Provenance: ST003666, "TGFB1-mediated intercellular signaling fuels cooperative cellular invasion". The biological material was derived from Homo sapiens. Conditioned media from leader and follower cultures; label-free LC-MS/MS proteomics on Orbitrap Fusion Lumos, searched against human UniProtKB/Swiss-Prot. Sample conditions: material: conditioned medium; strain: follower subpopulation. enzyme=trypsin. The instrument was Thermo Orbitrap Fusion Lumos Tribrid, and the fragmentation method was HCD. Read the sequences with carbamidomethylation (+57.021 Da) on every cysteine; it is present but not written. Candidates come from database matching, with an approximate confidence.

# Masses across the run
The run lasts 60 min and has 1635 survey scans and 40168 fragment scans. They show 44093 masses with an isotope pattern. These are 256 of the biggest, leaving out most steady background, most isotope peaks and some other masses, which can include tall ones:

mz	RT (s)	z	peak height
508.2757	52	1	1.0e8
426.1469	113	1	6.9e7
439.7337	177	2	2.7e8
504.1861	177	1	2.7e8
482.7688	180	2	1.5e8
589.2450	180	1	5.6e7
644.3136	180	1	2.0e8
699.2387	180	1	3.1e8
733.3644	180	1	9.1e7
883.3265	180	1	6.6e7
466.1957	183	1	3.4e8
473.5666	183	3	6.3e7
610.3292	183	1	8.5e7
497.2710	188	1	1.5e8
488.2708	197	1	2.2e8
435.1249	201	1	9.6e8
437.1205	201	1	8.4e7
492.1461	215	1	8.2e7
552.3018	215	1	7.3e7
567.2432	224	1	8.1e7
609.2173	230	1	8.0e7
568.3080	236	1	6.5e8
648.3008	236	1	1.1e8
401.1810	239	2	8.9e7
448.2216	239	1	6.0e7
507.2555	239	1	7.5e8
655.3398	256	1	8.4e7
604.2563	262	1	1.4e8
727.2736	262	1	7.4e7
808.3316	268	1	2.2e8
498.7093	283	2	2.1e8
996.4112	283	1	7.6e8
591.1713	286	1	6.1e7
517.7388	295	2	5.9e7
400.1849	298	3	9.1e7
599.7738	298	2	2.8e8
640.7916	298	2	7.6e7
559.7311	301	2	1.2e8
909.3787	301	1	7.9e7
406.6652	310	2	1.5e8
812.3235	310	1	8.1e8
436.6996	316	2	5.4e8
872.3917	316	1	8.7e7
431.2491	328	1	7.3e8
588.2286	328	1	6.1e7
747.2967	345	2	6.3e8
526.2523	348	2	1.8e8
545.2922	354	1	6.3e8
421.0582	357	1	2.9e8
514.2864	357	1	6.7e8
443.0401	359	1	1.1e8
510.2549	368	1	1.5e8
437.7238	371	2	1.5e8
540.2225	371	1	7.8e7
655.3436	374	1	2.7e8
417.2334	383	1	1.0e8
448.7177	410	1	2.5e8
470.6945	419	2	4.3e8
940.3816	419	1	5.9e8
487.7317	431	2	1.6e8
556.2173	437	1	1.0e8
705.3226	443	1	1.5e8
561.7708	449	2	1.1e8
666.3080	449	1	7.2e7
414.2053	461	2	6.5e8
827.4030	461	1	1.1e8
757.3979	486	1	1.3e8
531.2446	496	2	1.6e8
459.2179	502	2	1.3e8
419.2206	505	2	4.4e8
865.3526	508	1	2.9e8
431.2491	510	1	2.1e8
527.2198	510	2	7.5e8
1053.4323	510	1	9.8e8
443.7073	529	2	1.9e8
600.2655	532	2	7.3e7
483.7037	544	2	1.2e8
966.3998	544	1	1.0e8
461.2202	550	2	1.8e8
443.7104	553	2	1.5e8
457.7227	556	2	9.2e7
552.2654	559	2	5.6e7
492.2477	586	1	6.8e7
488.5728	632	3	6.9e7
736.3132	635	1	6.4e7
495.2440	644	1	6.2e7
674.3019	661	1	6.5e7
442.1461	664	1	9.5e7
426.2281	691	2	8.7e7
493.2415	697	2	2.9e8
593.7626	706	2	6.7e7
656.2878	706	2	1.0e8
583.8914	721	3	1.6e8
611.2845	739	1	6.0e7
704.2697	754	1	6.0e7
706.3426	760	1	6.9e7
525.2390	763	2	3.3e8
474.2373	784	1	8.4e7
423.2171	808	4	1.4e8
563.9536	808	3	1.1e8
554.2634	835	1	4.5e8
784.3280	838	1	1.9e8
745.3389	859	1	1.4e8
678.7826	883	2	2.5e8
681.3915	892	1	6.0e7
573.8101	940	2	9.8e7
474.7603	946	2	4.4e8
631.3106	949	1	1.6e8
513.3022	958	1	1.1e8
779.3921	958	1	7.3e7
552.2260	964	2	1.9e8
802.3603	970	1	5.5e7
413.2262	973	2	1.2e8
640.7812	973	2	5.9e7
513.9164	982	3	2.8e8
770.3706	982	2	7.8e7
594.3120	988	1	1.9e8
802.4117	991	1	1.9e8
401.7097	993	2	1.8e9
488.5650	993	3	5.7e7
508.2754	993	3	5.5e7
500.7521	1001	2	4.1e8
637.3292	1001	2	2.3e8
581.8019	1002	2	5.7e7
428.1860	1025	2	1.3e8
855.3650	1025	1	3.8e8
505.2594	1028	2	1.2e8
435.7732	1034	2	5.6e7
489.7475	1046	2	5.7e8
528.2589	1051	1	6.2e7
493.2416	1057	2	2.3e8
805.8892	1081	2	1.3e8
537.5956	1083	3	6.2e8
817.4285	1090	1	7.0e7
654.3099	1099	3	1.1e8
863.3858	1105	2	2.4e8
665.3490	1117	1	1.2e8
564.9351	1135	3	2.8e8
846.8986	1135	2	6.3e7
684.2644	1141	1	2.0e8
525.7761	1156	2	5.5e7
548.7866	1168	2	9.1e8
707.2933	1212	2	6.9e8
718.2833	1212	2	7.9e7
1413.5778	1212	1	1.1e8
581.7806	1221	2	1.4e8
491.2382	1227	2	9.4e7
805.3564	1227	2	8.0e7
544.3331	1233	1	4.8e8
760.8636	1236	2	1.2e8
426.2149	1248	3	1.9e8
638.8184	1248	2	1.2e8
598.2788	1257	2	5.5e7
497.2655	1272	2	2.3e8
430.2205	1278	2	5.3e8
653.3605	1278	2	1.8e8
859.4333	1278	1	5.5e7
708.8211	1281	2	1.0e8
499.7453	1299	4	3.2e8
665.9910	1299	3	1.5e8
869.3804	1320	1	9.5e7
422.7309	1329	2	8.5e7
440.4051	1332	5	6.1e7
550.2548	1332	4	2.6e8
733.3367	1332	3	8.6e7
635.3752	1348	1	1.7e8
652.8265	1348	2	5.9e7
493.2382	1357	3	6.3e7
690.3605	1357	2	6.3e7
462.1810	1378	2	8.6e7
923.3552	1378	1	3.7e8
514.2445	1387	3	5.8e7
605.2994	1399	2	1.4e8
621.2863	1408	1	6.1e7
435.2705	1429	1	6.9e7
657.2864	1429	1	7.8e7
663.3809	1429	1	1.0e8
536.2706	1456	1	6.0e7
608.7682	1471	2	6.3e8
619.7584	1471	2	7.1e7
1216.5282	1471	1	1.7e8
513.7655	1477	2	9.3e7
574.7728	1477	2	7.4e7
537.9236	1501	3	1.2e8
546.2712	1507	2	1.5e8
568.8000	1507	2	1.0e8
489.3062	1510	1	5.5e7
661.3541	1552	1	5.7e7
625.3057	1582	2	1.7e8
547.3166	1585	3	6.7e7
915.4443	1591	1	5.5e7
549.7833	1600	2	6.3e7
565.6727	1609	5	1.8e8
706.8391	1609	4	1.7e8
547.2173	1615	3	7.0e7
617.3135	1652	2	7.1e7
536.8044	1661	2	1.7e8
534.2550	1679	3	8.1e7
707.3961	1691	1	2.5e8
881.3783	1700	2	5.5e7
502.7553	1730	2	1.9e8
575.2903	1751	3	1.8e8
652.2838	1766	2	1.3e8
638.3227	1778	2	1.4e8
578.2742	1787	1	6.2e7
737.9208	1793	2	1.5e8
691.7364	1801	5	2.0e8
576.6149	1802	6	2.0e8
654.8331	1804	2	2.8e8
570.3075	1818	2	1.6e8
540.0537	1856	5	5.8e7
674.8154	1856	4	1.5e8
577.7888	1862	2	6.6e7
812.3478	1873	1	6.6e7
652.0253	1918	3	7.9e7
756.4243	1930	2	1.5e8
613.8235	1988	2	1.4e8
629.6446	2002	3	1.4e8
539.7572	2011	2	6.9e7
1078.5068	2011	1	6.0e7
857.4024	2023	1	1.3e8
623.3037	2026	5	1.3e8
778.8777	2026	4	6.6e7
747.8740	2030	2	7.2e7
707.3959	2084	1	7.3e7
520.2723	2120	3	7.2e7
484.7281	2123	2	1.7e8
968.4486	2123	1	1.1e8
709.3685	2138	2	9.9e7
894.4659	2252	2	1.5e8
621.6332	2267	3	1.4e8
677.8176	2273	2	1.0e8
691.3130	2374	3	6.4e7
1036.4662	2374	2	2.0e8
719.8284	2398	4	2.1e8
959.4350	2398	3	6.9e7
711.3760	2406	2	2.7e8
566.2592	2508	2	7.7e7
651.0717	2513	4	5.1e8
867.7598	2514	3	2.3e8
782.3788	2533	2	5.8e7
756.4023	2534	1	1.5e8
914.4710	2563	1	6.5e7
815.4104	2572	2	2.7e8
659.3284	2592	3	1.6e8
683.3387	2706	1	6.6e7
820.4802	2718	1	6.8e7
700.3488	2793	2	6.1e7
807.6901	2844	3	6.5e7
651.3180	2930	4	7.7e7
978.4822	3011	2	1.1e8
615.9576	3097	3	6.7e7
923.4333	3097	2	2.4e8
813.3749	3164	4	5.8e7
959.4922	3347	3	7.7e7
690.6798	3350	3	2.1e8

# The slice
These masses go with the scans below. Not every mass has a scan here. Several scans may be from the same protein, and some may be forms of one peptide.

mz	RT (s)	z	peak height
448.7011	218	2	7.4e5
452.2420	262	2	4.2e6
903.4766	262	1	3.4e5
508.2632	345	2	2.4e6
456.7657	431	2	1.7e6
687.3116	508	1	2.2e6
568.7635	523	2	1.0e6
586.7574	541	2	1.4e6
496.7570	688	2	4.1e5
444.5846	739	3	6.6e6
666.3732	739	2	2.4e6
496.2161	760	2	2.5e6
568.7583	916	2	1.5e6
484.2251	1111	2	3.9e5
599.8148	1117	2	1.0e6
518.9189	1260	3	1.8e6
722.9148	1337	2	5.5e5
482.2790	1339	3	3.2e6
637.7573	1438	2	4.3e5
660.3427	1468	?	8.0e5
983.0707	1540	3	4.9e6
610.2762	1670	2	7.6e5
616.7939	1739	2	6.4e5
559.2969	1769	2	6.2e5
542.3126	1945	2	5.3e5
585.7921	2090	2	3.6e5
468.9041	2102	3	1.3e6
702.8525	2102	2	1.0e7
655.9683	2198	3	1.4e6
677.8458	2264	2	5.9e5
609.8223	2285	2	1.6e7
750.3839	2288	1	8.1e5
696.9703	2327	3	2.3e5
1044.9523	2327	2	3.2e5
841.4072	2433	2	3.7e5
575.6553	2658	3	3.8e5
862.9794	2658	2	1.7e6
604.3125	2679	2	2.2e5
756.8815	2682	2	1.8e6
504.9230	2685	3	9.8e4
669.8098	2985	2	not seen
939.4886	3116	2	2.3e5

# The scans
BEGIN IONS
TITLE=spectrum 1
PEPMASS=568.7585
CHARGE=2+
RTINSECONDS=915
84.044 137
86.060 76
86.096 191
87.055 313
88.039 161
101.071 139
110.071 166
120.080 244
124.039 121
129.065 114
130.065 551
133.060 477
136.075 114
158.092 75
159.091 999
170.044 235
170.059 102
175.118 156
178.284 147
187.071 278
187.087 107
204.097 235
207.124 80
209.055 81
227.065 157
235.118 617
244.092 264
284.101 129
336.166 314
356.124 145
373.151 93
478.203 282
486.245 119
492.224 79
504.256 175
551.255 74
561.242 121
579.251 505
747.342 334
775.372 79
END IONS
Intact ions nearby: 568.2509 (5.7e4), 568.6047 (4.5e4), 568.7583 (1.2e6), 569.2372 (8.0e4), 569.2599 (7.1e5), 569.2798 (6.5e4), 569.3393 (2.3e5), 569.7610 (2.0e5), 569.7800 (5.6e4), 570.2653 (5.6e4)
Best candidate: DQPHTPAWNA (very strong, 99%)
Matched peaks: y2 204.097, b2 244.092, b4 478.203, b5 579.251, b7 747.342, y2-NH3 187.071, y3-NH3 373.151, b2-NH3 227.065, b5-H2O 561.242, a1 88.039, a5 551.255, internal PH-CO 207.124, internal PH 235.118, internal PHT 336.166, internal PHTPA 504.256, imm. Q-NH3 84.044, imm. N 87.055, imm. Q 101.071, imm. H 110.071, imm. W 159.091

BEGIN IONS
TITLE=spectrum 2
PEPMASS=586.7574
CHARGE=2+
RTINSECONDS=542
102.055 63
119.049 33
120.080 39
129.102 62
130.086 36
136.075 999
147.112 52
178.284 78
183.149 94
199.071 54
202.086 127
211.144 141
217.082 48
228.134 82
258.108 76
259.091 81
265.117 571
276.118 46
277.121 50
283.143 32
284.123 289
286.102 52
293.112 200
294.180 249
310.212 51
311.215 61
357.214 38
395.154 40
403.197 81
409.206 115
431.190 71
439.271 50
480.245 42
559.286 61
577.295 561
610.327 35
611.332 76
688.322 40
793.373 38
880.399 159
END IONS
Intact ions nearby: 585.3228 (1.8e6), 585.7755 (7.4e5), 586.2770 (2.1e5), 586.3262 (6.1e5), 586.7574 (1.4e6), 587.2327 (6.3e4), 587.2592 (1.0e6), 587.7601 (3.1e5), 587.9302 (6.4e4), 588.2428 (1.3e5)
Best candidate: YESSEPADFK (very strong, 99%)
Matched peaks: y1 147.112, y2 294.180, y3 409.206, y4 480.245, y5 577.295, y7 793.373, y8 880.399, b2 293.112, y1-H2O 129.102, y1-NH3 130.086, y5-H2O 559.286, y6-H2O 688.322, a2 265.117, internal ES-H2O 199.071, internal ES 217.082, internal PAD 284.123, internal PADF 431.190, imm. E 102.055, imm. F 120.080, imm. Y 136.075

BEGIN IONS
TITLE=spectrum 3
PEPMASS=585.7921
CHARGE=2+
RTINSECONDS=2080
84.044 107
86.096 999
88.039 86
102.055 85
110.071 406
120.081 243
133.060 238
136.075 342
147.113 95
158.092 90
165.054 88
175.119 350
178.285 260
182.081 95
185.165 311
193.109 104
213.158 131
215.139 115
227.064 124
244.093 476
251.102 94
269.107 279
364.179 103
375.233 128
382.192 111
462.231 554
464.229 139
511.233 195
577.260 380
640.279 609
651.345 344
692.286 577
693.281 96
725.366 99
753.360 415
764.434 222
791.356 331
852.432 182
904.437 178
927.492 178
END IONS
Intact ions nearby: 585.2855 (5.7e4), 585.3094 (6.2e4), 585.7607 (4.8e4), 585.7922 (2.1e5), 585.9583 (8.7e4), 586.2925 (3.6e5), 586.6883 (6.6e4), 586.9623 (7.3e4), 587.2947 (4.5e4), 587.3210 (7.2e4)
Best candidate: DQYIFELSR (very strong, 99%)
Matched peaks: y1 175.119, y3 375.233, y5 651.345, y6 764.434, y7 927.492, b2 244.093, y1-NH3 158.092, b2-NH3 227.064, a1 88.039, imm. E-H2O 84.044, imm. L/I 86.096, imm. E 102.055, imm. F 120.081, imm. Y 136.075

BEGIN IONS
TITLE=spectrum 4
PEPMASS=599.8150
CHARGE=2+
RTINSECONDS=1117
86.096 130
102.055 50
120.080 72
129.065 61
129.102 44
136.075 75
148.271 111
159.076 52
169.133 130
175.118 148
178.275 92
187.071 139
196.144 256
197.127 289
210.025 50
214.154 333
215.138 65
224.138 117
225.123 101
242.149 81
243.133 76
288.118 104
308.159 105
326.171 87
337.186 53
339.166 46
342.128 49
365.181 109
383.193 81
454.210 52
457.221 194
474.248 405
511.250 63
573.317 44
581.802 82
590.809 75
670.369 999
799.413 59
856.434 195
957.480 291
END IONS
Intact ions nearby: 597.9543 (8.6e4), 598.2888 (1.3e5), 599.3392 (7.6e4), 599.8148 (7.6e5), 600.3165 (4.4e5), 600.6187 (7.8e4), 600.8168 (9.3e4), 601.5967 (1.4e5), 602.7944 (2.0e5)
Best candidate: QLTGEPVPMAR (very strong, 99%)
Matched peaks: y1 175.118, y4 474.248, y5 573.317, y6 670.369, y7 799.413, y8 856.434, y9 957.480, b2 242.149, y4-NH3 457.221, b2-H2O 224.138, b2-NH3 225.123, b3-NH3 326.171, b4-NH3 383.193, b5-H2O 511.250, a2 214.154, precursor-H2O²⁺ 590.809, internal TG 159.076, internal PV-CO 169.133, internal GE 187.071, internal PV 197.127, internal LT 215.138, internal TGE 288.118, imm. L/I 86.096, imm. E 102.055

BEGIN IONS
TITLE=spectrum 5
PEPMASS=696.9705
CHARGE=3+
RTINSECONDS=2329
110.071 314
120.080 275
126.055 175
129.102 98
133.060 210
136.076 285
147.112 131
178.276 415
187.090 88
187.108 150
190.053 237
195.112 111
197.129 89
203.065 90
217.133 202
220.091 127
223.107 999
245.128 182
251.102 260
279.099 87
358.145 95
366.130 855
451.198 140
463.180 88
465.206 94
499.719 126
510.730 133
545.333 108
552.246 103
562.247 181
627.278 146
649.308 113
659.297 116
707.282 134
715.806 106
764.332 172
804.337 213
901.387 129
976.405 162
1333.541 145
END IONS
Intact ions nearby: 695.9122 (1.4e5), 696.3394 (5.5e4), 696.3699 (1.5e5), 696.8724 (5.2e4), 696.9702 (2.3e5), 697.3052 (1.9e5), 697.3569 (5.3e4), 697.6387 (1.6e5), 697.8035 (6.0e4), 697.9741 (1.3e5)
Best candidate: SYDVPPPPMEPDHPFYSN (very strong, 99%)
Matched peaks: y1 133.060, y2 220.091, y5 627.278, y6 764.332, y8 976.405, y11 1333.541, y12²⁺ 715.806, b2 251.102, b3 366.130, b4 465.206, b5 562.247, b6 659.297, y2-NH3 203.065, y12-NH3²⁺ 707.282, y14-NH3²⁺ 804.337, a2 223.107, internal PP 195.112, internal VP 197.129, internal PF-CO 217.133, internal PF 245.128, internal PPPME 552.246, imm. H 110.071, imm. F 120.080, imm. Y 136.076

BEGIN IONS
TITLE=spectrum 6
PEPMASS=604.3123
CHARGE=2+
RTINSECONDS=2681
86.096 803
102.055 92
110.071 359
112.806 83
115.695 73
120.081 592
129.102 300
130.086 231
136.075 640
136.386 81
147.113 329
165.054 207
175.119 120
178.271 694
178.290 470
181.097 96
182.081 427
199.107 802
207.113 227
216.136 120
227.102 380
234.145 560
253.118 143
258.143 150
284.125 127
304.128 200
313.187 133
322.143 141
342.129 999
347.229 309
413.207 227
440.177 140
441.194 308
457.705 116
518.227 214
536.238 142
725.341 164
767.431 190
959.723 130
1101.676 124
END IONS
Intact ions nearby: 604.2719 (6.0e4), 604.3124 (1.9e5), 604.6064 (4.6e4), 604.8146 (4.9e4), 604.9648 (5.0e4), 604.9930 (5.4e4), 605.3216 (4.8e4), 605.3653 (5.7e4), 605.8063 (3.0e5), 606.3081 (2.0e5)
Best candidate: PEDVYSAVLSK (very strong, 99%)
Matched peaks: y1 147.113, y2 234.145, y3 347.229, y7 767.431, b2 227.102, b3 342.129, b4 441.194, y1-H2O 129.102, y1-NH3 130.086, y2-H2O 216.136, a2 199.107, internal SAV 258.143, imm. L/I 86.096, imm. E 102.055, imm. Y 136.075

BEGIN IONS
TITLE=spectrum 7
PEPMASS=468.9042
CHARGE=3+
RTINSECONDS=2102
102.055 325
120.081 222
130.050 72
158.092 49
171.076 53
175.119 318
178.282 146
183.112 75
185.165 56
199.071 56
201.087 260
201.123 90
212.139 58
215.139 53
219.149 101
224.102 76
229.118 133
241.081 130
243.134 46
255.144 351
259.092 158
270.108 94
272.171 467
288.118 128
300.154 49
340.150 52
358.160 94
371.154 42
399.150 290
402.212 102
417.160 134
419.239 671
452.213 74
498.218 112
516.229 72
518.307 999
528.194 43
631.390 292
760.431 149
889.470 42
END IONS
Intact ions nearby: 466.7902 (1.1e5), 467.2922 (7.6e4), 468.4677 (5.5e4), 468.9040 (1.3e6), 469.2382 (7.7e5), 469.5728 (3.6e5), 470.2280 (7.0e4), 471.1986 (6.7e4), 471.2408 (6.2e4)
Best candidate: ESAEVEEIVFPR (very strong, 99%)
Matched peaks: y1 175.119, y2 272.171, y3 419.239, y4 518.307, y5 631.390, y6 760.431, y7 889.470, b3 288.118, b4 417.160, b5 516.229, y1-NH3 158.092, y2-NH3 255.144, y3-NH3 402.212, b2-H2O 199.071, b3-H2O 270.108, b4-H2O 399.150, b5-H2O 498.218, a1 102.055, internal AE 201.087, internal EV-CO 201.123, internal EI-CO 215.139, internal EV 229.118, internal EE-H2O 241.081, internal EI 243.134, internal EE 259.092, internal AEV 300.154, internal EVE-H2O 340.150, internal EVE 358.160, imm. F 120.081

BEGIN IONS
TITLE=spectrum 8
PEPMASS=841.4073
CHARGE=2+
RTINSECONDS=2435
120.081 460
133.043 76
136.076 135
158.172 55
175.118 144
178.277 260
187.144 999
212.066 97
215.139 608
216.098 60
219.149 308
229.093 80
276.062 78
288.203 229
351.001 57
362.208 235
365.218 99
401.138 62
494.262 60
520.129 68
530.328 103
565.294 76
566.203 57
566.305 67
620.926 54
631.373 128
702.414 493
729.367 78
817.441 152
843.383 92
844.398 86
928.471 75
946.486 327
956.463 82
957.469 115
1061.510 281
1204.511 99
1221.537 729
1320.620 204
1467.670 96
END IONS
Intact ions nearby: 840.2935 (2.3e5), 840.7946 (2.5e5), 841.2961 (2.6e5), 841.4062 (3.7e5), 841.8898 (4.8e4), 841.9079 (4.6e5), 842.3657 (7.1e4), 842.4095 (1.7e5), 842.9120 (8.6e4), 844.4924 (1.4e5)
Best candidate: TIFVCDEDATLELR (very strong, 99%)
Matched peaks: y1 175.118, y2 288.203, y4 530.328, y5 631.373, y6 702.414, y7 817.441, y8 946.486, y9 1061.510, y10 1221.537, y11 1320.620, y12 1467.670, b2 215.139, b3 362.208, y8-H2O 928.471, y10-NH3 1204.511, a2 187.144, internal CD 276.062, imm. F 120.081, imm. C(cam) 133.043

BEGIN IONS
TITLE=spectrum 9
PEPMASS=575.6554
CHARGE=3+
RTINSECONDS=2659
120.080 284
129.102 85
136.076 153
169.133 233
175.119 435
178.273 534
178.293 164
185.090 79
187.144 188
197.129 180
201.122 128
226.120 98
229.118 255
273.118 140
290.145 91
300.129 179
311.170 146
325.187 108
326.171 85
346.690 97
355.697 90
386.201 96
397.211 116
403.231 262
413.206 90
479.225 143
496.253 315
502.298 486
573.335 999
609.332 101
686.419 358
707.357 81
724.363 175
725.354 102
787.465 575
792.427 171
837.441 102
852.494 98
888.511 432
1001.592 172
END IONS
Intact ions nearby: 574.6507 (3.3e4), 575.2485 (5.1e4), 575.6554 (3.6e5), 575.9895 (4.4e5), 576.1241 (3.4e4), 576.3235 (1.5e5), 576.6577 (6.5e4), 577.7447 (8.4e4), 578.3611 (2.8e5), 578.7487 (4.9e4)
Best candidate: IDPVNGQITTIAVLDR (very strong, 99%)
Matched peaks: y1 175.119, y2 290.145, y3 403.231, y4 502.298, y5 573.335, y6 686.419, y7 787.465, y8 888.511, y9 1001.592, b2 229.118, b3 326.171, b7 724.363, b8 837.441, y2-NH3 273.118, y3-NH3 386.201, a2 201.122, internal PV-CO 169.133, internal PV 197.129, internal NGQ 300.129, internal PVN 311.170, internal PVNGQ 496.253, internal PVNGQI 609.332

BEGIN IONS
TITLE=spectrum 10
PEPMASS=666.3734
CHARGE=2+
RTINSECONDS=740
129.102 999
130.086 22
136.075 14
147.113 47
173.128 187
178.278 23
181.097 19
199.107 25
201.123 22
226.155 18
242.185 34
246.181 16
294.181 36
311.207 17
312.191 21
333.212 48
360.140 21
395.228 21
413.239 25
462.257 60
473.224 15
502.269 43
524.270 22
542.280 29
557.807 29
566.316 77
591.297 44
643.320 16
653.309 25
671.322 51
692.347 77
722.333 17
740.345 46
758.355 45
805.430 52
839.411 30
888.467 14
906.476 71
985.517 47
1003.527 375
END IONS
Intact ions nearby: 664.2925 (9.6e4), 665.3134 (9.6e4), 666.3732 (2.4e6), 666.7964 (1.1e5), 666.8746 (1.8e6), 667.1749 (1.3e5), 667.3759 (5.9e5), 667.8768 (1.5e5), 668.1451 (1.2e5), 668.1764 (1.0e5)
Best candidate: SLKPTLTEESVK (very strong, 99%)
Matched peaks: y1 147.113, y2 246.181, y3 333.212, y4 462.257, y5 591.297, y6 692.347, y7 805.430, y8 906.476, y9 1003.527, y9²⁺ 502.269, y10²⁺ 566.316, b2 201.123, y1-H2O 129.102, y1-NH3 130.086, y8-H2O 888.467, y9-H2O 985.517, y10-NH3²⁺ 557.807, b3-H2O 311.207, b3-NH3 312.191, a2 173.128, internal PT-H2O 181.097, internal PT 199.107, internal KP 226.155, internal LK 242.185, internal TEE 360.140, internal PTLT 413.239, internal LTEE 473.224, internal PTLTE 542.280, internal PTLTEE 671.322

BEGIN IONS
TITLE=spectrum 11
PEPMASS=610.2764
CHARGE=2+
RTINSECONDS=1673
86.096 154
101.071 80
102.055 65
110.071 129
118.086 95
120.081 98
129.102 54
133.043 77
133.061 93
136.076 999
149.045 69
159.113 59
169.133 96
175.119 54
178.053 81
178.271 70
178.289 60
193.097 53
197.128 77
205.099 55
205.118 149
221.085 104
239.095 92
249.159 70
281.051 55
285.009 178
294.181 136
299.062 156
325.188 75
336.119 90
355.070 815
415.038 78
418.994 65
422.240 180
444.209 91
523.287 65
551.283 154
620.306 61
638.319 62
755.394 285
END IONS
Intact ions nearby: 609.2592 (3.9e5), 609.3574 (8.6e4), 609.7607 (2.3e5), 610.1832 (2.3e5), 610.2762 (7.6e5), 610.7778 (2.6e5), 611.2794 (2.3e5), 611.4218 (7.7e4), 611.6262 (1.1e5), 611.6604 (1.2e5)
Best candidate: DGYEPPVQESV (moderate, 75%)
Matched peaks: y1 118.086, y2 205.118, y7 755.394, b3 336.119, y4-H2O 444.209, internal PPV 294.181, internal PVQ 325.188, internal PPVQ 422.240, internal PPVQE 551.283, internal PPVQES 638.319, imm. Q 101.071, imm. E 102.055, imm. Y 136.076

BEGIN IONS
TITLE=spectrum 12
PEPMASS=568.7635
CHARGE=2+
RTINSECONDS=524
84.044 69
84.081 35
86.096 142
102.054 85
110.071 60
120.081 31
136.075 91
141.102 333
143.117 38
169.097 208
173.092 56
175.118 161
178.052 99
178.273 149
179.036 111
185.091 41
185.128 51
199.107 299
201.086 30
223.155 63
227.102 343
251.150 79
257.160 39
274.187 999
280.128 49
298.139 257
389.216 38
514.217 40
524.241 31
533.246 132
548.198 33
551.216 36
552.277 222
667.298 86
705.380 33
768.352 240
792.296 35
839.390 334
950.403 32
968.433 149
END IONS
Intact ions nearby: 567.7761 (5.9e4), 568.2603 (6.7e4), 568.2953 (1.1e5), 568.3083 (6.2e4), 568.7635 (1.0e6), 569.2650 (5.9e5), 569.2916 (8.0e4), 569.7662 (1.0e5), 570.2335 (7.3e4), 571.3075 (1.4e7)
Best candidate: APEATDYDVR (very strong, 99%)
Matched peaks: y1 175.118, y2 274.187, y3 389.216, y4 552.277, y5 667.298, y6 768.352, y7 839.390, y8 968.433, y9²⁺ 533.246, b2 169.097, b3 298.139, y2-NH3 257.160, y9-H2O²⁺ 524.241, b3-H2O 280.128, a2 141.102, internal AT 173.092, internal PE-CO 199.107, internal EA 201.086, internal PE 227.102, internal PEATD 514.217, imm. E-H2O 84.044, imm. E 102.054, imm. Y 136.075

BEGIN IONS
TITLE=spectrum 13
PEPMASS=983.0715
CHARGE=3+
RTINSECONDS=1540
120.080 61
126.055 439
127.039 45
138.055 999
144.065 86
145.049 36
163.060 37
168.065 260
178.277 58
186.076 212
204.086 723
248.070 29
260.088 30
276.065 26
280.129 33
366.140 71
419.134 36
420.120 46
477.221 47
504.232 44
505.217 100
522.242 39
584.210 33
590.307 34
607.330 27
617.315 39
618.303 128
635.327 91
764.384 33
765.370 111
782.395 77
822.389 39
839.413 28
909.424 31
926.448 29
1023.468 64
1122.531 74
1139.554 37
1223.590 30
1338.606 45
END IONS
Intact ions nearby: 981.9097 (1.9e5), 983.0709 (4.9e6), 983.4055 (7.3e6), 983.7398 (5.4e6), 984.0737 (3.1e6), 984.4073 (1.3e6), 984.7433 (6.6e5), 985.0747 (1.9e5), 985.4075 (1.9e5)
Best candidate: not identified

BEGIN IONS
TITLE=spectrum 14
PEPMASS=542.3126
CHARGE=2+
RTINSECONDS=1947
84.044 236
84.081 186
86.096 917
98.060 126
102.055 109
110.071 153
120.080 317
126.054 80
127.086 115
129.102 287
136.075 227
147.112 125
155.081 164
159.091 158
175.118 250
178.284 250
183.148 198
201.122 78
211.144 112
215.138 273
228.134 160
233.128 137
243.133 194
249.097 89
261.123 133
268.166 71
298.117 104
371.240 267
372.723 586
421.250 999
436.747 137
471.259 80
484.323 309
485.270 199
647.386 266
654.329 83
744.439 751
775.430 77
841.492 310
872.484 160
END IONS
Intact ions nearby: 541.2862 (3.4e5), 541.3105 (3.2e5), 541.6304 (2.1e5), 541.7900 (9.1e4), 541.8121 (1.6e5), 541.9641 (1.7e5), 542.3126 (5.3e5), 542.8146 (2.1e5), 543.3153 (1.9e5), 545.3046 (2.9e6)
Best candidate: LEPPYLPVR (very strong, 99%)
Matched peaks: y1 175.118, y3 371.240, y4 484.323, y5 647.386, y6 744.439, y6²⁺ 372.723, y7 841.492, y7²⁺ 421.250, b2 243.133, a2 215.138, internal LP-CO 183.148, internal LP 211.144, internal PY-CO 233.128, internal PY 261.123, internal PPYL 471.259, imm. E-H2O 84.044, imm. L/I 86.096, imm. E 102.055, imm. Y 136.075

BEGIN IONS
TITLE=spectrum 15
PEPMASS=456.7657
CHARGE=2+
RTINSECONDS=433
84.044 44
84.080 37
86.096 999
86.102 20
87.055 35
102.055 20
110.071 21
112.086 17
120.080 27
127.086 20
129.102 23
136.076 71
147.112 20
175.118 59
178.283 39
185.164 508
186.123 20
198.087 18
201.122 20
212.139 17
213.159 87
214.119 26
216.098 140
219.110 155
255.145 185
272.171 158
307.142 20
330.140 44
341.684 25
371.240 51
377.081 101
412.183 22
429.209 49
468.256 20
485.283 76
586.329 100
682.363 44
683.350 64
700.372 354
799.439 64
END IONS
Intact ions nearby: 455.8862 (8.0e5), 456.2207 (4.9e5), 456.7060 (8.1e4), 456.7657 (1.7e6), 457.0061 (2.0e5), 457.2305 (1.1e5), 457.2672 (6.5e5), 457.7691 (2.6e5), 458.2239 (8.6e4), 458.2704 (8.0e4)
Best candidate: IVNTNVPR (very strong, 99%)
Matched peaks: y1 175.118, y2 272.171, y3 371.240, y4 485.283, y5 586.329, y6 700.372, y7 799.439, b2 213.159, y2-NH3 255.145, y4-NH3 468.256, y6-H2O 682.363, y6-NH3 683.350, y6-H2O²⁺ 341.684, a2 185.164, internal VN-CO 186.123, internal NT-H2O 198.087, internal VN 214.119, internal NT 216.098, internal NTN 330.140, internal VNTN 429.209, imm. L/I 86.096, imm. N 87.055, imm. R-NH3 112.086

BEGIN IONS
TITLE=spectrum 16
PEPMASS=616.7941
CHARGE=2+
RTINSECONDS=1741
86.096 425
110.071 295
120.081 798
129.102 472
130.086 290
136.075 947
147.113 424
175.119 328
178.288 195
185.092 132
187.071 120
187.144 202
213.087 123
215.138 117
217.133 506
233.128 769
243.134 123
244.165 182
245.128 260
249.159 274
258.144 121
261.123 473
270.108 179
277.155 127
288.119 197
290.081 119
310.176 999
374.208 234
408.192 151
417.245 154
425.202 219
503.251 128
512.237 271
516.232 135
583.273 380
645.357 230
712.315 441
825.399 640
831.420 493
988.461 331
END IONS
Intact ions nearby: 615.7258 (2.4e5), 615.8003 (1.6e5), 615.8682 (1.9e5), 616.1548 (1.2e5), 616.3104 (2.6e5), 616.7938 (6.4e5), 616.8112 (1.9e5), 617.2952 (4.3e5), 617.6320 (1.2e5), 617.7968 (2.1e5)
Best candidate: FPYLEASDYK (very strong, 99%)
Matched peaks: y1 147.113, y2 310.176, y3 425.202, y4 512.237, y5 583.273, y6 712.315, y7 825.399, y8 988.461, b2 245.128, b3 408.192, y1-H2O 129.102, y1-NH3 130.086, a2 217.133, internal LE-CO 215.138, internal PY-CO 233.128, internal LE 243.134, internal YL-CO 249.159, internal PY 261.123, internal EAS-H2O 270.108, internal YL 277.155, internal EAS 288.119, internal PYL 374.208, internal PYLE 503.251, imm. L/I 86.096, imm. F 120.081, imm. Y 136.075

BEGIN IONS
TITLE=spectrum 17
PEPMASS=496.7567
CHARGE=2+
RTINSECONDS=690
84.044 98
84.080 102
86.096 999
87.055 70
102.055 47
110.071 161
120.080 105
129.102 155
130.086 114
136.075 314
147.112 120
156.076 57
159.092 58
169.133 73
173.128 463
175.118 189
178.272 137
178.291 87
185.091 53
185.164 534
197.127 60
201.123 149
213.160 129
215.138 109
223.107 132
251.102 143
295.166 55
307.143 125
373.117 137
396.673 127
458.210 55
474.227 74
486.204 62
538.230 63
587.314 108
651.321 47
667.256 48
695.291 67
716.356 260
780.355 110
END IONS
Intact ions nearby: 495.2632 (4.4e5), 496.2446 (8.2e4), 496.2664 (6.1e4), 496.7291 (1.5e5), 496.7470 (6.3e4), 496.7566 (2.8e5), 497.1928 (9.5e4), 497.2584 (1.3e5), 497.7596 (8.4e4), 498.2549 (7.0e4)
Best candidate: VIEIM[+15.9949]TDR (moderate, 70%)
Matched peaks: y1 175.118, y4 538.230, y5 651.321, y6 780.355, b2 213.160, y4-CH4SO 474.227, y5-CH4SO 587.314, y6-CH4SO 716.356, a2 185.164, imm. E-H2O 84.044, imm. L/I 86.096, imm. E 102.055

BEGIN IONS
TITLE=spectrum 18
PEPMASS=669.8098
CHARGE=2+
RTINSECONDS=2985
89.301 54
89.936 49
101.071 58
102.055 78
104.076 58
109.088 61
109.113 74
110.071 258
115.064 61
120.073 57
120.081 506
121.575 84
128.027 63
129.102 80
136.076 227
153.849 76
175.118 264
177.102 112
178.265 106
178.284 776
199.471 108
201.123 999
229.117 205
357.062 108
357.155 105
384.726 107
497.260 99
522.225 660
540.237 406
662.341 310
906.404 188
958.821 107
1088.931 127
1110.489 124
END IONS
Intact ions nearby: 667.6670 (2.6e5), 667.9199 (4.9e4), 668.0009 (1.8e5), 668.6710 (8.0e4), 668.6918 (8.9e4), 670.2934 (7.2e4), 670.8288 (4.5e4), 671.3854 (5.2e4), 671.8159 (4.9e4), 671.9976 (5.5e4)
Best candidate: DIGFEDGWLMR (moderate, 70%)
Matched peaks: y1 175.118, y5 662.341, y7 906.404, y9 1110.489, b2 229.117, a2 201.123, imm. E 102.055, imm. F 120.081

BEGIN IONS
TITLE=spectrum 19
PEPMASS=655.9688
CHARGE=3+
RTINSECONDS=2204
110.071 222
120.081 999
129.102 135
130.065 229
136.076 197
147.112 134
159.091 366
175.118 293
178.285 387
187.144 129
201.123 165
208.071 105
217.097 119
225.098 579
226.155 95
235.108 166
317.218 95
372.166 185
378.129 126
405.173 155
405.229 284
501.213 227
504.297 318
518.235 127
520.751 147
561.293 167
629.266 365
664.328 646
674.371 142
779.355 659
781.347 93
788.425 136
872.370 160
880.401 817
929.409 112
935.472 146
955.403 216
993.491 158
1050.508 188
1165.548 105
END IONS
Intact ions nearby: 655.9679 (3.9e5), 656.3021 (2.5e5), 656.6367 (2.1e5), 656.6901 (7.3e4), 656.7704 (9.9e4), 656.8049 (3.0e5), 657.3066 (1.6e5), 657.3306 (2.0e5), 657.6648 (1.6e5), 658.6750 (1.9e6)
Best candidate: SHFEQWGTLTDCVVMR (very strong, 99%)
Matched peaks: y1 175.118, y3 405.229, y4 504.297, y5 664.328, y6 779.355, y7 880.401, y8 993.491, b2 225.098, b3 372.166, b4 501.213, b5 629.266, b7 872.370, b13²⁺ 781.347, b8-H2O 955.403, imm. H 110.071, imm. F 120.081, imm. W 159.091

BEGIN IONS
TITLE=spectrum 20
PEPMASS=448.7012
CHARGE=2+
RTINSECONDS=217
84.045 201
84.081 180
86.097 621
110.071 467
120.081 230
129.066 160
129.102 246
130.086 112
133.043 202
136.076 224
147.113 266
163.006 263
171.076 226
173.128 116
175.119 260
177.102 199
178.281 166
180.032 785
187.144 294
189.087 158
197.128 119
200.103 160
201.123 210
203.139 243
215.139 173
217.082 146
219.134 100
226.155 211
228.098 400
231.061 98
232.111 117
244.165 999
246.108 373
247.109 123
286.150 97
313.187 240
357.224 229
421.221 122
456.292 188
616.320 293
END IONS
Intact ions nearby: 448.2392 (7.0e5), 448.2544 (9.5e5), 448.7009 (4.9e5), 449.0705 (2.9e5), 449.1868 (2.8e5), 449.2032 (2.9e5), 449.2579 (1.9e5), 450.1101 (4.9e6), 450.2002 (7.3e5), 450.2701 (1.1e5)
Best candidate: unknown

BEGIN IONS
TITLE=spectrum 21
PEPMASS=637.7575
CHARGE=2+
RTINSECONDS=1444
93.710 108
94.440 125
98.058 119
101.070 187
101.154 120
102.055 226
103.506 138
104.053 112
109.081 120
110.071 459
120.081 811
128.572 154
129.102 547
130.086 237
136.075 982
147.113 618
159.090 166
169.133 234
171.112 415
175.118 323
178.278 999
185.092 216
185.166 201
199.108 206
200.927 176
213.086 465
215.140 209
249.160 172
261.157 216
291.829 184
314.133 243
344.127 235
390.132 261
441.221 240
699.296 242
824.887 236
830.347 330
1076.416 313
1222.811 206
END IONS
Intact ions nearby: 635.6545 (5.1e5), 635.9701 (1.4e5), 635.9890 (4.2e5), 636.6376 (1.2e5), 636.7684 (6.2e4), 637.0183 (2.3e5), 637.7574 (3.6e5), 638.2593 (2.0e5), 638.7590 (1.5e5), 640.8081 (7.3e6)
Best candidate: TPDMMEEMYK (very strong, 99%)
Matched peaks: y1 147.113, y3 441.221, y5 699.296, y6 830.347, y8 1076.416, b2 199.108, b3 314.133, y1-H2O 129.102, y1-NH3 130.086, a2 171.112, internal PDM 344.127, internal MEE 390.132, imm. E 102.055, imm. M 104.053, imm. Y 136.075

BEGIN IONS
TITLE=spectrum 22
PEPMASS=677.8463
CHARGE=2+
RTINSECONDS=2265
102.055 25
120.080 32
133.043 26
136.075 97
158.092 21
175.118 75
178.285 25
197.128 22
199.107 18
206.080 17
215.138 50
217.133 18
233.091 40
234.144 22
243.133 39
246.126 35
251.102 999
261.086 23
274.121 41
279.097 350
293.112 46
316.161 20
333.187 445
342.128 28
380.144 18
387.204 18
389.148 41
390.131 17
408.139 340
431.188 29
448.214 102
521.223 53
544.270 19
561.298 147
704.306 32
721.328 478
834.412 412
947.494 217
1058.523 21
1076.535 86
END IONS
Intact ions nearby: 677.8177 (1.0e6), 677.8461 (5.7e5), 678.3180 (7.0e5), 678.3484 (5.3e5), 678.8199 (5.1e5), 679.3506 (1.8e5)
Best candidate: no confident match

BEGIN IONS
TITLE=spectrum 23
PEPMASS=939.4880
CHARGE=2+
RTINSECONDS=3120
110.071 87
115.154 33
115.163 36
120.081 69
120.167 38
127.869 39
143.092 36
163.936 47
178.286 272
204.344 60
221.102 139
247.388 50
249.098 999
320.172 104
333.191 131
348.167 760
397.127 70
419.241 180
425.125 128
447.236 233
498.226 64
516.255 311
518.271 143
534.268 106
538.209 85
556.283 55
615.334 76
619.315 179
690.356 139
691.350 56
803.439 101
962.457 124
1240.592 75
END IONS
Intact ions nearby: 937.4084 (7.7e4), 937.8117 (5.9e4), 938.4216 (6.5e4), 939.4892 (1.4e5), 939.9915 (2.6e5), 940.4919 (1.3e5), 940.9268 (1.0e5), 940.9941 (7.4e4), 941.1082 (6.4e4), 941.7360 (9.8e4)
Best candidate: [-17.0265]-QHVVSVEEALLATGQWK (very strong, 99%)
Matched peaks: y2 333.191, y4 518.271, y5 619.315, y6 690.356, y7 803.439, b2 249.098, b3 348.167, b4 447.236, b5 534.268, b9 962.457, b5-H2O 516.255, a2 221.102, a3 320.172, a4 419.241, imm. H 110.071

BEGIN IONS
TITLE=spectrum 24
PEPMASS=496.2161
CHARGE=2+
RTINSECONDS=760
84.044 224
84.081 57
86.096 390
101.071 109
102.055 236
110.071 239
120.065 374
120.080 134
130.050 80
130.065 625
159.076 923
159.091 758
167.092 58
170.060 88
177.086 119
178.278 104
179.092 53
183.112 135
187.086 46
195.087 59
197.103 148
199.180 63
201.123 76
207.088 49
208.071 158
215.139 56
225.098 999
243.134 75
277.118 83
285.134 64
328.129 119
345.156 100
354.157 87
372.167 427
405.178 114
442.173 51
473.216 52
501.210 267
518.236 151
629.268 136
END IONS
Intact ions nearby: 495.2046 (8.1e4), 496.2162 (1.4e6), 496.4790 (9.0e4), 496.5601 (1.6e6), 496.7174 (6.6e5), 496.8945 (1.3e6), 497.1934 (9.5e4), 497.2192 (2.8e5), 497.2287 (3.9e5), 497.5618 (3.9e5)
Against scan 19, the neutral mass is about 974.47 Da lighter. Shared peaks include that scan's b2, b3, b4 and b5.
Best candidate: SHFEQWGT (very strong, 99%)
Matched peaks: y1 120.065, y2 177.086, b2 225.098, b3 372.167, b4 501.210, b5 629.268, y1-H2O 102.055, y2-H2O 159.076, y3-H2O 345.156, y4-H2O 473.216, b2-H2O 207.088, b3-H2O 354.157, a2 197.103, internal FE 277.118, internal HF 285.134, internal FEQ 405.178, imm. E-H2O 84.044, imm. Q 101.071, imm. H 110.071, imm. F 120.080, imm. W 159.091

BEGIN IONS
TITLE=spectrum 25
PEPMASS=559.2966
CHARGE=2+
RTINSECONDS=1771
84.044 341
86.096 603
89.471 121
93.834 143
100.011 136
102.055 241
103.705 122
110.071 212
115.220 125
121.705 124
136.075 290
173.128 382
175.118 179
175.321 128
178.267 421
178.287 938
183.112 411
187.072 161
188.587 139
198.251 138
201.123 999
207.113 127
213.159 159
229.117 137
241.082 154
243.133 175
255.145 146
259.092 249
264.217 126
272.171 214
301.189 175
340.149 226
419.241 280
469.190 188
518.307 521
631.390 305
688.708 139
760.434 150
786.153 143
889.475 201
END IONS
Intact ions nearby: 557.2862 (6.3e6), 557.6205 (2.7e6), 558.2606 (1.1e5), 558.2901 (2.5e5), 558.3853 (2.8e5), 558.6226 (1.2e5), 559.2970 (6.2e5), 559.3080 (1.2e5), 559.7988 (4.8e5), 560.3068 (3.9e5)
Compared with scan 7, this peptide measures about 287.11 Da lighter. The peaks in common include that scan's y1, y2, y3, y4, y5, y6 and y7. Moved by the same mass: scan 7's b5 to 229.117 (b2 here).
Best candidate: EVEEIVFPR (very strong, 99%)
Matched peaks: y1 175.118, y2 272.171, y3 419.241, y4 518.307, y5 631.390, y6 760.434, y7 889.475, b2 229.117, y2-NH3 255.145, b3-H2O 340.149, b4-H2O 469.190, a1 102.055, a2 201.123, internal IV 213.159, internal EE-H2O 241.082, internal EI 243.133, internal EE 259.092, imm. E-H2O 84.044, imm. L/I 86.096

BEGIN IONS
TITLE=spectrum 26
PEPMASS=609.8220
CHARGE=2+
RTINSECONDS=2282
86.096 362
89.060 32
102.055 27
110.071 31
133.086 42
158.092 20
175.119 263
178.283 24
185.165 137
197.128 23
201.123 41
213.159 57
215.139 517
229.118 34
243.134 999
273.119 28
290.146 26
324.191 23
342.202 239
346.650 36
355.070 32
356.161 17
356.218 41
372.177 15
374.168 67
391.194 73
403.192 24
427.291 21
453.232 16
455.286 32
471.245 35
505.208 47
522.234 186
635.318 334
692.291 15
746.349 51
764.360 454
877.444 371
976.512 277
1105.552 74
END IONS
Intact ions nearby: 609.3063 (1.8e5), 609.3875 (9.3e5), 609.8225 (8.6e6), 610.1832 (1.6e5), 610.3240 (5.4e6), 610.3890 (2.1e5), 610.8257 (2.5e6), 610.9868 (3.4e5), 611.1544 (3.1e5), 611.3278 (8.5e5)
Best candidate: IEVIEIMTDR (very strong, 99%)
Matched peaks: y1 175.119, y2 290.146, y3 391.194, y4 522.234, y5 635.318, y6 764.360, y7 877.444, y8 976.512, y9 1105.552, b2 243.134, b3 342.202, b4 455.286, y1-NH3 158.092, y2-NH3 273.119, y3-NH3 374.168, y4-NH3 505.208, y6-H2O 746.349, b3-H2O 324.191, a2 215.139, a4 427.291, internal VI-CO 185.165, internal EV-CO 201.123, internal VI 213.159, internal EV 229.118, internal IEI 356.218, internal EVIE 471.245, imm. L/I 86.096, imm. E 102.055

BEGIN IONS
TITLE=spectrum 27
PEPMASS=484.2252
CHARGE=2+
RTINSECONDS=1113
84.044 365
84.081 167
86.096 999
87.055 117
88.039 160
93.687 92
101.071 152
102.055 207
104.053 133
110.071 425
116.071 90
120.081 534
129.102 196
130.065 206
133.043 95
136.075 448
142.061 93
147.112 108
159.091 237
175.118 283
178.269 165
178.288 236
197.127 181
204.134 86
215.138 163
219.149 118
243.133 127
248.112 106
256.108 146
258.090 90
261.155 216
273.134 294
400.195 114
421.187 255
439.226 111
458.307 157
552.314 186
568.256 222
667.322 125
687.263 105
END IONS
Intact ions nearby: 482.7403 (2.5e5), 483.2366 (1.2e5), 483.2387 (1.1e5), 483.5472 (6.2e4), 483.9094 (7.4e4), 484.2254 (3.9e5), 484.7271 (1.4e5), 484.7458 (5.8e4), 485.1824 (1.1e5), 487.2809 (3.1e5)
Best candidate: NWVFCGGK (very strong, 99%)
Matched peaks: y1 147.112, y2 204.134, y3 261.155, y4 421.187, y5 568.256, y6 667.322, b3 400.195, y1-H2O 129.102, a1 87.055, a2 273.134, imm. K-NH3 84.081, imm. F 120.081, imm. C(cam) 133.043, imm. W 159.091

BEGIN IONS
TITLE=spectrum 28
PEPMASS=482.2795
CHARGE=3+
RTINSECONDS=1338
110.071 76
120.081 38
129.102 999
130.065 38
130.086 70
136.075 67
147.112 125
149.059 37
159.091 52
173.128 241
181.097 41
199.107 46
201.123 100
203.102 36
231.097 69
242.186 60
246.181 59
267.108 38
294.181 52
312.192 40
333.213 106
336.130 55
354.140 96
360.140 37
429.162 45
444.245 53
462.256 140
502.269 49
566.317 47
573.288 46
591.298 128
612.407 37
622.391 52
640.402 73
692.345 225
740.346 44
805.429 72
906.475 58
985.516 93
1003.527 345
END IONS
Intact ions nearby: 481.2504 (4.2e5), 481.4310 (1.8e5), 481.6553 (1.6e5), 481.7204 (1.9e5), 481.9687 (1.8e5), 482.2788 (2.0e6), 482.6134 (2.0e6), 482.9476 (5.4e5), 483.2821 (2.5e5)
Against scan 10, this peptide measures about 113.08 Da heavier. Recurring here: scan 10's y4, y5, y6, y7, y8, y9, y9²⁺ and y10²⁺.
Best candidate: LSLKPTLTEESVK (very strong, 99%)
Matched peaks: y1 147.112, y2 246.181, y3 333.213, y4 462.256, y5 591.298, y6 692.345, y7 805.429, y8 906.475, y9 1003.527, y9²⁺ 502.269, y10²⁺ 566.317, b2 201.123, b6 640.402, y1-H2O 129.102, y1-NH3 130.086, y4-H2O 444.245, y5-H2O 573.288, y9-H2O 985.516, b6-H2O 622.391, b6-NH3²⁺ 312.192, a2 173.128, a6 612.407, internal PT-H2O 181.097, internal PT 199.107, internal TE-CO 203.102, internal TE 231.097, internal LK 242.186, internal TEE 360.140

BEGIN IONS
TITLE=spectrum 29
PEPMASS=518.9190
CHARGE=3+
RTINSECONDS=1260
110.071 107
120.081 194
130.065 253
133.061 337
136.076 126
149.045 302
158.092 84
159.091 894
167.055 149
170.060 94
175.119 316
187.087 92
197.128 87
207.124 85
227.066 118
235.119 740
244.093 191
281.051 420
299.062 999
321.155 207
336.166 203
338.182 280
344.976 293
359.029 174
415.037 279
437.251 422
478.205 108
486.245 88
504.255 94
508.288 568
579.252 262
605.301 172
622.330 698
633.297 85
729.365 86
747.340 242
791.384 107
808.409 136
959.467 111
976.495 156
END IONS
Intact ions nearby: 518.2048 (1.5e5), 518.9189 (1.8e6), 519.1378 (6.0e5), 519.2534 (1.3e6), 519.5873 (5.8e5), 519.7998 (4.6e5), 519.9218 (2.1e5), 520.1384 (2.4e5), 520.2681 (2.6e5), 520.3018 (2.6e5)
Compared with scan 1, this peptide measures about 418.23 Da heavier. Shared peaks include that scan's b2, b4, b5 and b7. Moved by the same mass: scan 1's y2 to 622.330 (y5 here).
Best candidate: DQPHTPAWNAVYR (very strong, 99%)
Matched peaks: y1 175.119, y2 338.182, y3 437.251, y4 508.288, y5 622.330, y6 808.409, y8 976.495, b2 244.093, b4 478.205, b5 579.252, b7 747.340, y1-NH3 158.092, y2-NH3 321.155, y5-NH3 605.301, y6-NH3 791.384, y8-NH3 959.467, b2-NH3 227.066, internal PH-CO 207.124, internal PH 235.119, internal PHT 336.166, internal PHTPA 504.255, imm. H 110.071, imm. Y 136.076, imm. W 159.091

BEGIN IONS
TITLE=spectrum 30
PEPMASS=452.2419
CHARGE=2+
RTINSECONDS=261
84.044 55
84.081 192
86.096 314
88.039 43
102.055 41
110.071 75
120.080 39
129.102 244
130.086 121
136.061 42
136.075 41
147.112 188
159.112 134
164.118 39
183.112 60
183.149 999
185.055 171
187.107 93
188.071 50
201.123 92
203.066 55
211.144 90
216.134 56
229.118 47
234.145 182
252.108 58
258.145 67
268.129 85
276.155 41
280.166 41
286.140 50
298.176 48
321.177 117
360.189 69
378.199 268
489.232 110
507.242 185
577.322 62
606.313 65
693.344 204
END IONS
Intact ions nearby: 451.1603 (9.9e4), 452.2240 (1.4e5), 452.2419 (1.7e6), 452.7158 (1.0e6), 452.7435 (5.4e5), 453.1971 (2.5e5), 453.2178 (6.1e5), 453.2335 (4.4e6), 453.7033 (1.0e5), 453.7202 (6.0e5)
Best candidate: PISVEGSSK (very strong, 99%)
Matched peaks: y1 147.112, y2 234.145, y3 321.177, y4 378.199, y5 507.242, y6 606.313, y7 693.344, b2 211.144, b3 298.176, y1-H2O 129.102, y1-NH3 130.086, y2-H2O 216.134, y4-H2O 360.189, y5-H2O 489.232, b3-H2O 280.166, a2 183.149, internal SV-CO 159.112, internal IS-H2O 183.112, internal SV 187.107, internal IS 201.123, internal VE 229.118, internal VEG-H2O 268.129, internal VEG 286.140, imm. E-H2O 84.044, imm. K-NH3 84.081, imm. L/I 86.096, imm. E 102.055

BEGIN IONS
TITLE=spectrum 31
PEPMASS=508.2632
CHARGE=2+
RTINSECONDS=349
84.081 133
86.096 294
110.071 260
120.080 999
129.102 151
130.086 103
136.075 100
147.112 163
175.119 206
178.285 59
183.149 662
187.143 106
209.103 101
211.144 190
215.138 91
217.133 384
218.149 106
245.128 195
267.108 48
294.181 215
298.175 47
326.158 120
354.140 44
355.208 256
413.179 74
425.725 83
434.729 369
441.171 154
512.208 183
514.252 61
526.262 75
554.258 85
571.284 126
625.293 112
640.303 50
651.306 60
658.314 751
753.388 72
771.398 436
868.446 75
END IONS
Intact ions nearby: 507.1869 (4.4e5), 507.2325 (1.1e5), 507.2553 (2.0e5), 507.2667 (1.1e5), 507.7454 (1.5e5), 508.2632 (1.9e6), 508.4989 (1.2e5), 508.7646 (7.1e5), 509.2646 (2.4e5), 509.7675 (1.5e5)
Best candidate: FPLSSEHAK (very strong, 99%)
Matched peaks: y1 147.112, y2 218.149, y3 355.208, y5 571.284, y6 658.314, y7 771.398, y8 868.446, y8²⁺ 434.729, b2 245.128, y1-H2O 129.102, y1-NH3 130.086, y5-NH3 554.258, y6-H2O 640.303, y7-H2O 753.388, y8-H2O²⁺ 425.725, a2 217.133, internal PL-CO 183.149, internal HA 209.103, internal PL 211.144, internal EH 267.108, internal PLS 298.175, internal SEH 354.140, internal SSEH 441.171, internal PLSSE 514.252, internal PLSSEH 651.306, imm. K-NH3 84.081, imm. L/I 86.096, imm. H 110.071, imm. F 120.080

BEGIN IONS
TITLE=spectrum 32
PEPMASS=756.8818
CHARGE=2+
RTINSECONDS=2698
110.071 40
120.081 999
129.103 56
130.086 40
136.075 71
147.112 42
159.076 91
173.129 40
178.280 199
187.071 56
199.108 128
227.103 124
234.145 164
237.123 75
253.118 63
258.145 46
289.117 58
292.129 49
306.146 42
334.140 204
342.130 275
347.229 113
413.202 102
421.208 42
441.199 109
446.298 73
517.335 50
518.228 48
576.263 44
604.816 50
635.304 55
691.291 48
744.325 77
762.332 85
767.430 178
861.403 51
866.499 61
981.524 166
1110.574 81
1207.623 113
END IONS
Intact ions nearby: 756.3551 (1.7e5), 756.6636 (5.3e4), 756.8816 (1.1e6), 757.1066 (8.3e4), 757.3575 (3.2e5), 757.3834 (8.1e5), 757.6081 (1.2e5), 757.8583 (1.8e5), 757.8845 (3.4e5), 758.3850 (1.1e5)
Compared with scan 6, the neutral mass is about 305.14 Da heavier. The peaks in common include scan 6's y1, y2, y3 and y7.
Best candidate: TGFPEDVYSAVLSK (very strong, 99%)
Matched peaks: y1 147.112, y2 234.145, y3 347.229, y4 446.298, y5 517.335, y7 767.430, y8 866.499, y9 981.524, y10 1110.574, y11 1207.623, b2 159.076, b3 306.146, y1-H2O 129.103, y1-NH3 130.086, internal PE-CO 199.108, internal PE 227.103, internal SAV 258.145, internal PED 342.130, internal VYSA 421.208, internal PEDV 441.199, internal PEDVYS 691.291, imm. F 120.081, imm. Y 136.075

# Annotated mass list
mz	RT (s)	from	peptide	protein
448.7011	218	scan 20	unknown	-
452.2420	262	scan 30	PISVEGSSK	CACYBP
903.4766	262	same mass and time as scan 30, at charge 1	PISVEGSSK	CACYBP
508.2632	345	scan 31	FPLSSEHAK	CDH2
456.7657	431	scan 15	IVNTNVPR	MIF
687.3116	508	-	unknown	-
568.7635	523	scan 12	APEATDYDVR	LOXL1
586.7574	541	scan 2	YESSEPADFK	CDH2
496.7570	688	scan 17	VIEIM[+15.9949]TDR (uncertain)	HNRNPA1 (or a close relative), if the peptide is right
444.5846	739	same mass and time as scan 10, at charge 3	SLKPTLTEESVK	CDH2
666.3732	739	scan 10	SLKPTLTEESVK	CDH2
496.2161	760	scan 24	SHFEQWGT	HNRNPA1 (or a close relative)
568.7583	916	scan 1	DQPHTPAWNA	CDH2
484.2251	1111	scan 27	NWVFCGGK	FAM3C
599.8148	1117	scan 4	QLTGEPVPMAR	PVR
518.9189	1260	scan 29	DQPHTPAWNAVYR	CDH2
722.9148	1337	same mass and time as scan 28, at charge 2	LSLKPTLTEESVK	CDH2
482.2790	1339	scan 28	LSLKPTLTEESVK	CDH2
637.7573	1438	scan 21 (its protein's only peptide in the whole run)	TPDMMEEMYK	RPL5 (rests on one peptide)
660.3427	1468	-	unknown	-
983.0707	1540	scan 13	unknown	-
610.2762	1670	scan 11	DGYEPPVQESV (uncertain)	RPS3A, if the peptide is right
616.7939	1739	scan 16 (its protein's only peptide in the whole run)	FPYLEASDYK	IL13RA2 (rests on one peptide)
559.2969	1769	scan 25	EVEEIVFPR	CDH2
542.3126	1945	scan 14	LEPPYLPVR	LOXL1
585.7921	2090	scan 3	DQYIFELSR	GC of Bos taurus, a contaminant
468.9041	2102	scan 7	ESAEVEEIVFPR	CDH2
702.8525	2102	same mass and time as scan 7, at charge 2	ESAEVEEIVFPR	CDH2
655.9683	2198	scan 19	SHFEQWGTLTDCVVMR	HNRNPA1 (or a close relative)
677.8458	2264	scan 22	unknown	-
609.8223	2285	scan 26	IEVIEIMTDR	HNRNPA1 (or a close relative)
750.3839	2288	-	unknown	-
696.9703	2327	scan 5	SYDVPPPPMEPDHPFYSN	PGAM1 (or a close relative)
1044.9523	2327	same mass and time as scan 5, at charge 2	SYDVPPPPMEPDHPFYSN	PGAM1 (or a close relative)
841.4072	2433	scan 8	TIFVCDEDATLELR	GNPDA2
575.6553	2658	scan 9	IDPVNGQITTIAVLDR	CDH2
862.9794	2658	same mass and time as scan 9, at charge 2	IDPVNGQITTIAVLDR	CDH2
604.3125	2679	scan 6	PEDVYSAVLSK	CDH2
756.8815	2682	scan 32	TGFPEDVYSAVLSK	CDH2
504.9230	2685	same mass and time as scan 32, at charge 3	TGFPEDVYSAVLSK	CDH2
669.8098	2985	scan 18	DIGFEDGWLMR (uncertain)	PLA2G15, if the peptide is right
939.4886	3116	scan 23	[-17.0265]-QHVVSVEEALLATGQWK	THBS1

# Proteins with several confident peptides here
- Scans 1, 2, 6, 7, 9, 10, 25, 28, 29, 31 and 32: 11 peptides of Cadherin-2 (CDH2, P19022). These scans cover residues 34-47, 71-80, 93-101, 121-145, 409-421 and 546-561 of its 906 residues.
- Scans 12 and 14: 2 peptides of Lysyl oxidase homolog 1 (LOXL1, Q08397). These scans cover residues 327-335 and 408-417 of its 574 residues.
- Scans 19, 24 and 26: 3 peptides of Heterogeneous nuclear ribonucleoprotein A1 (HNRNPA1, P09651). These scans cover residues 32-47 and 131-140 of its 372 residues. Each could also come from a close relative. Scan 17 may belong here too.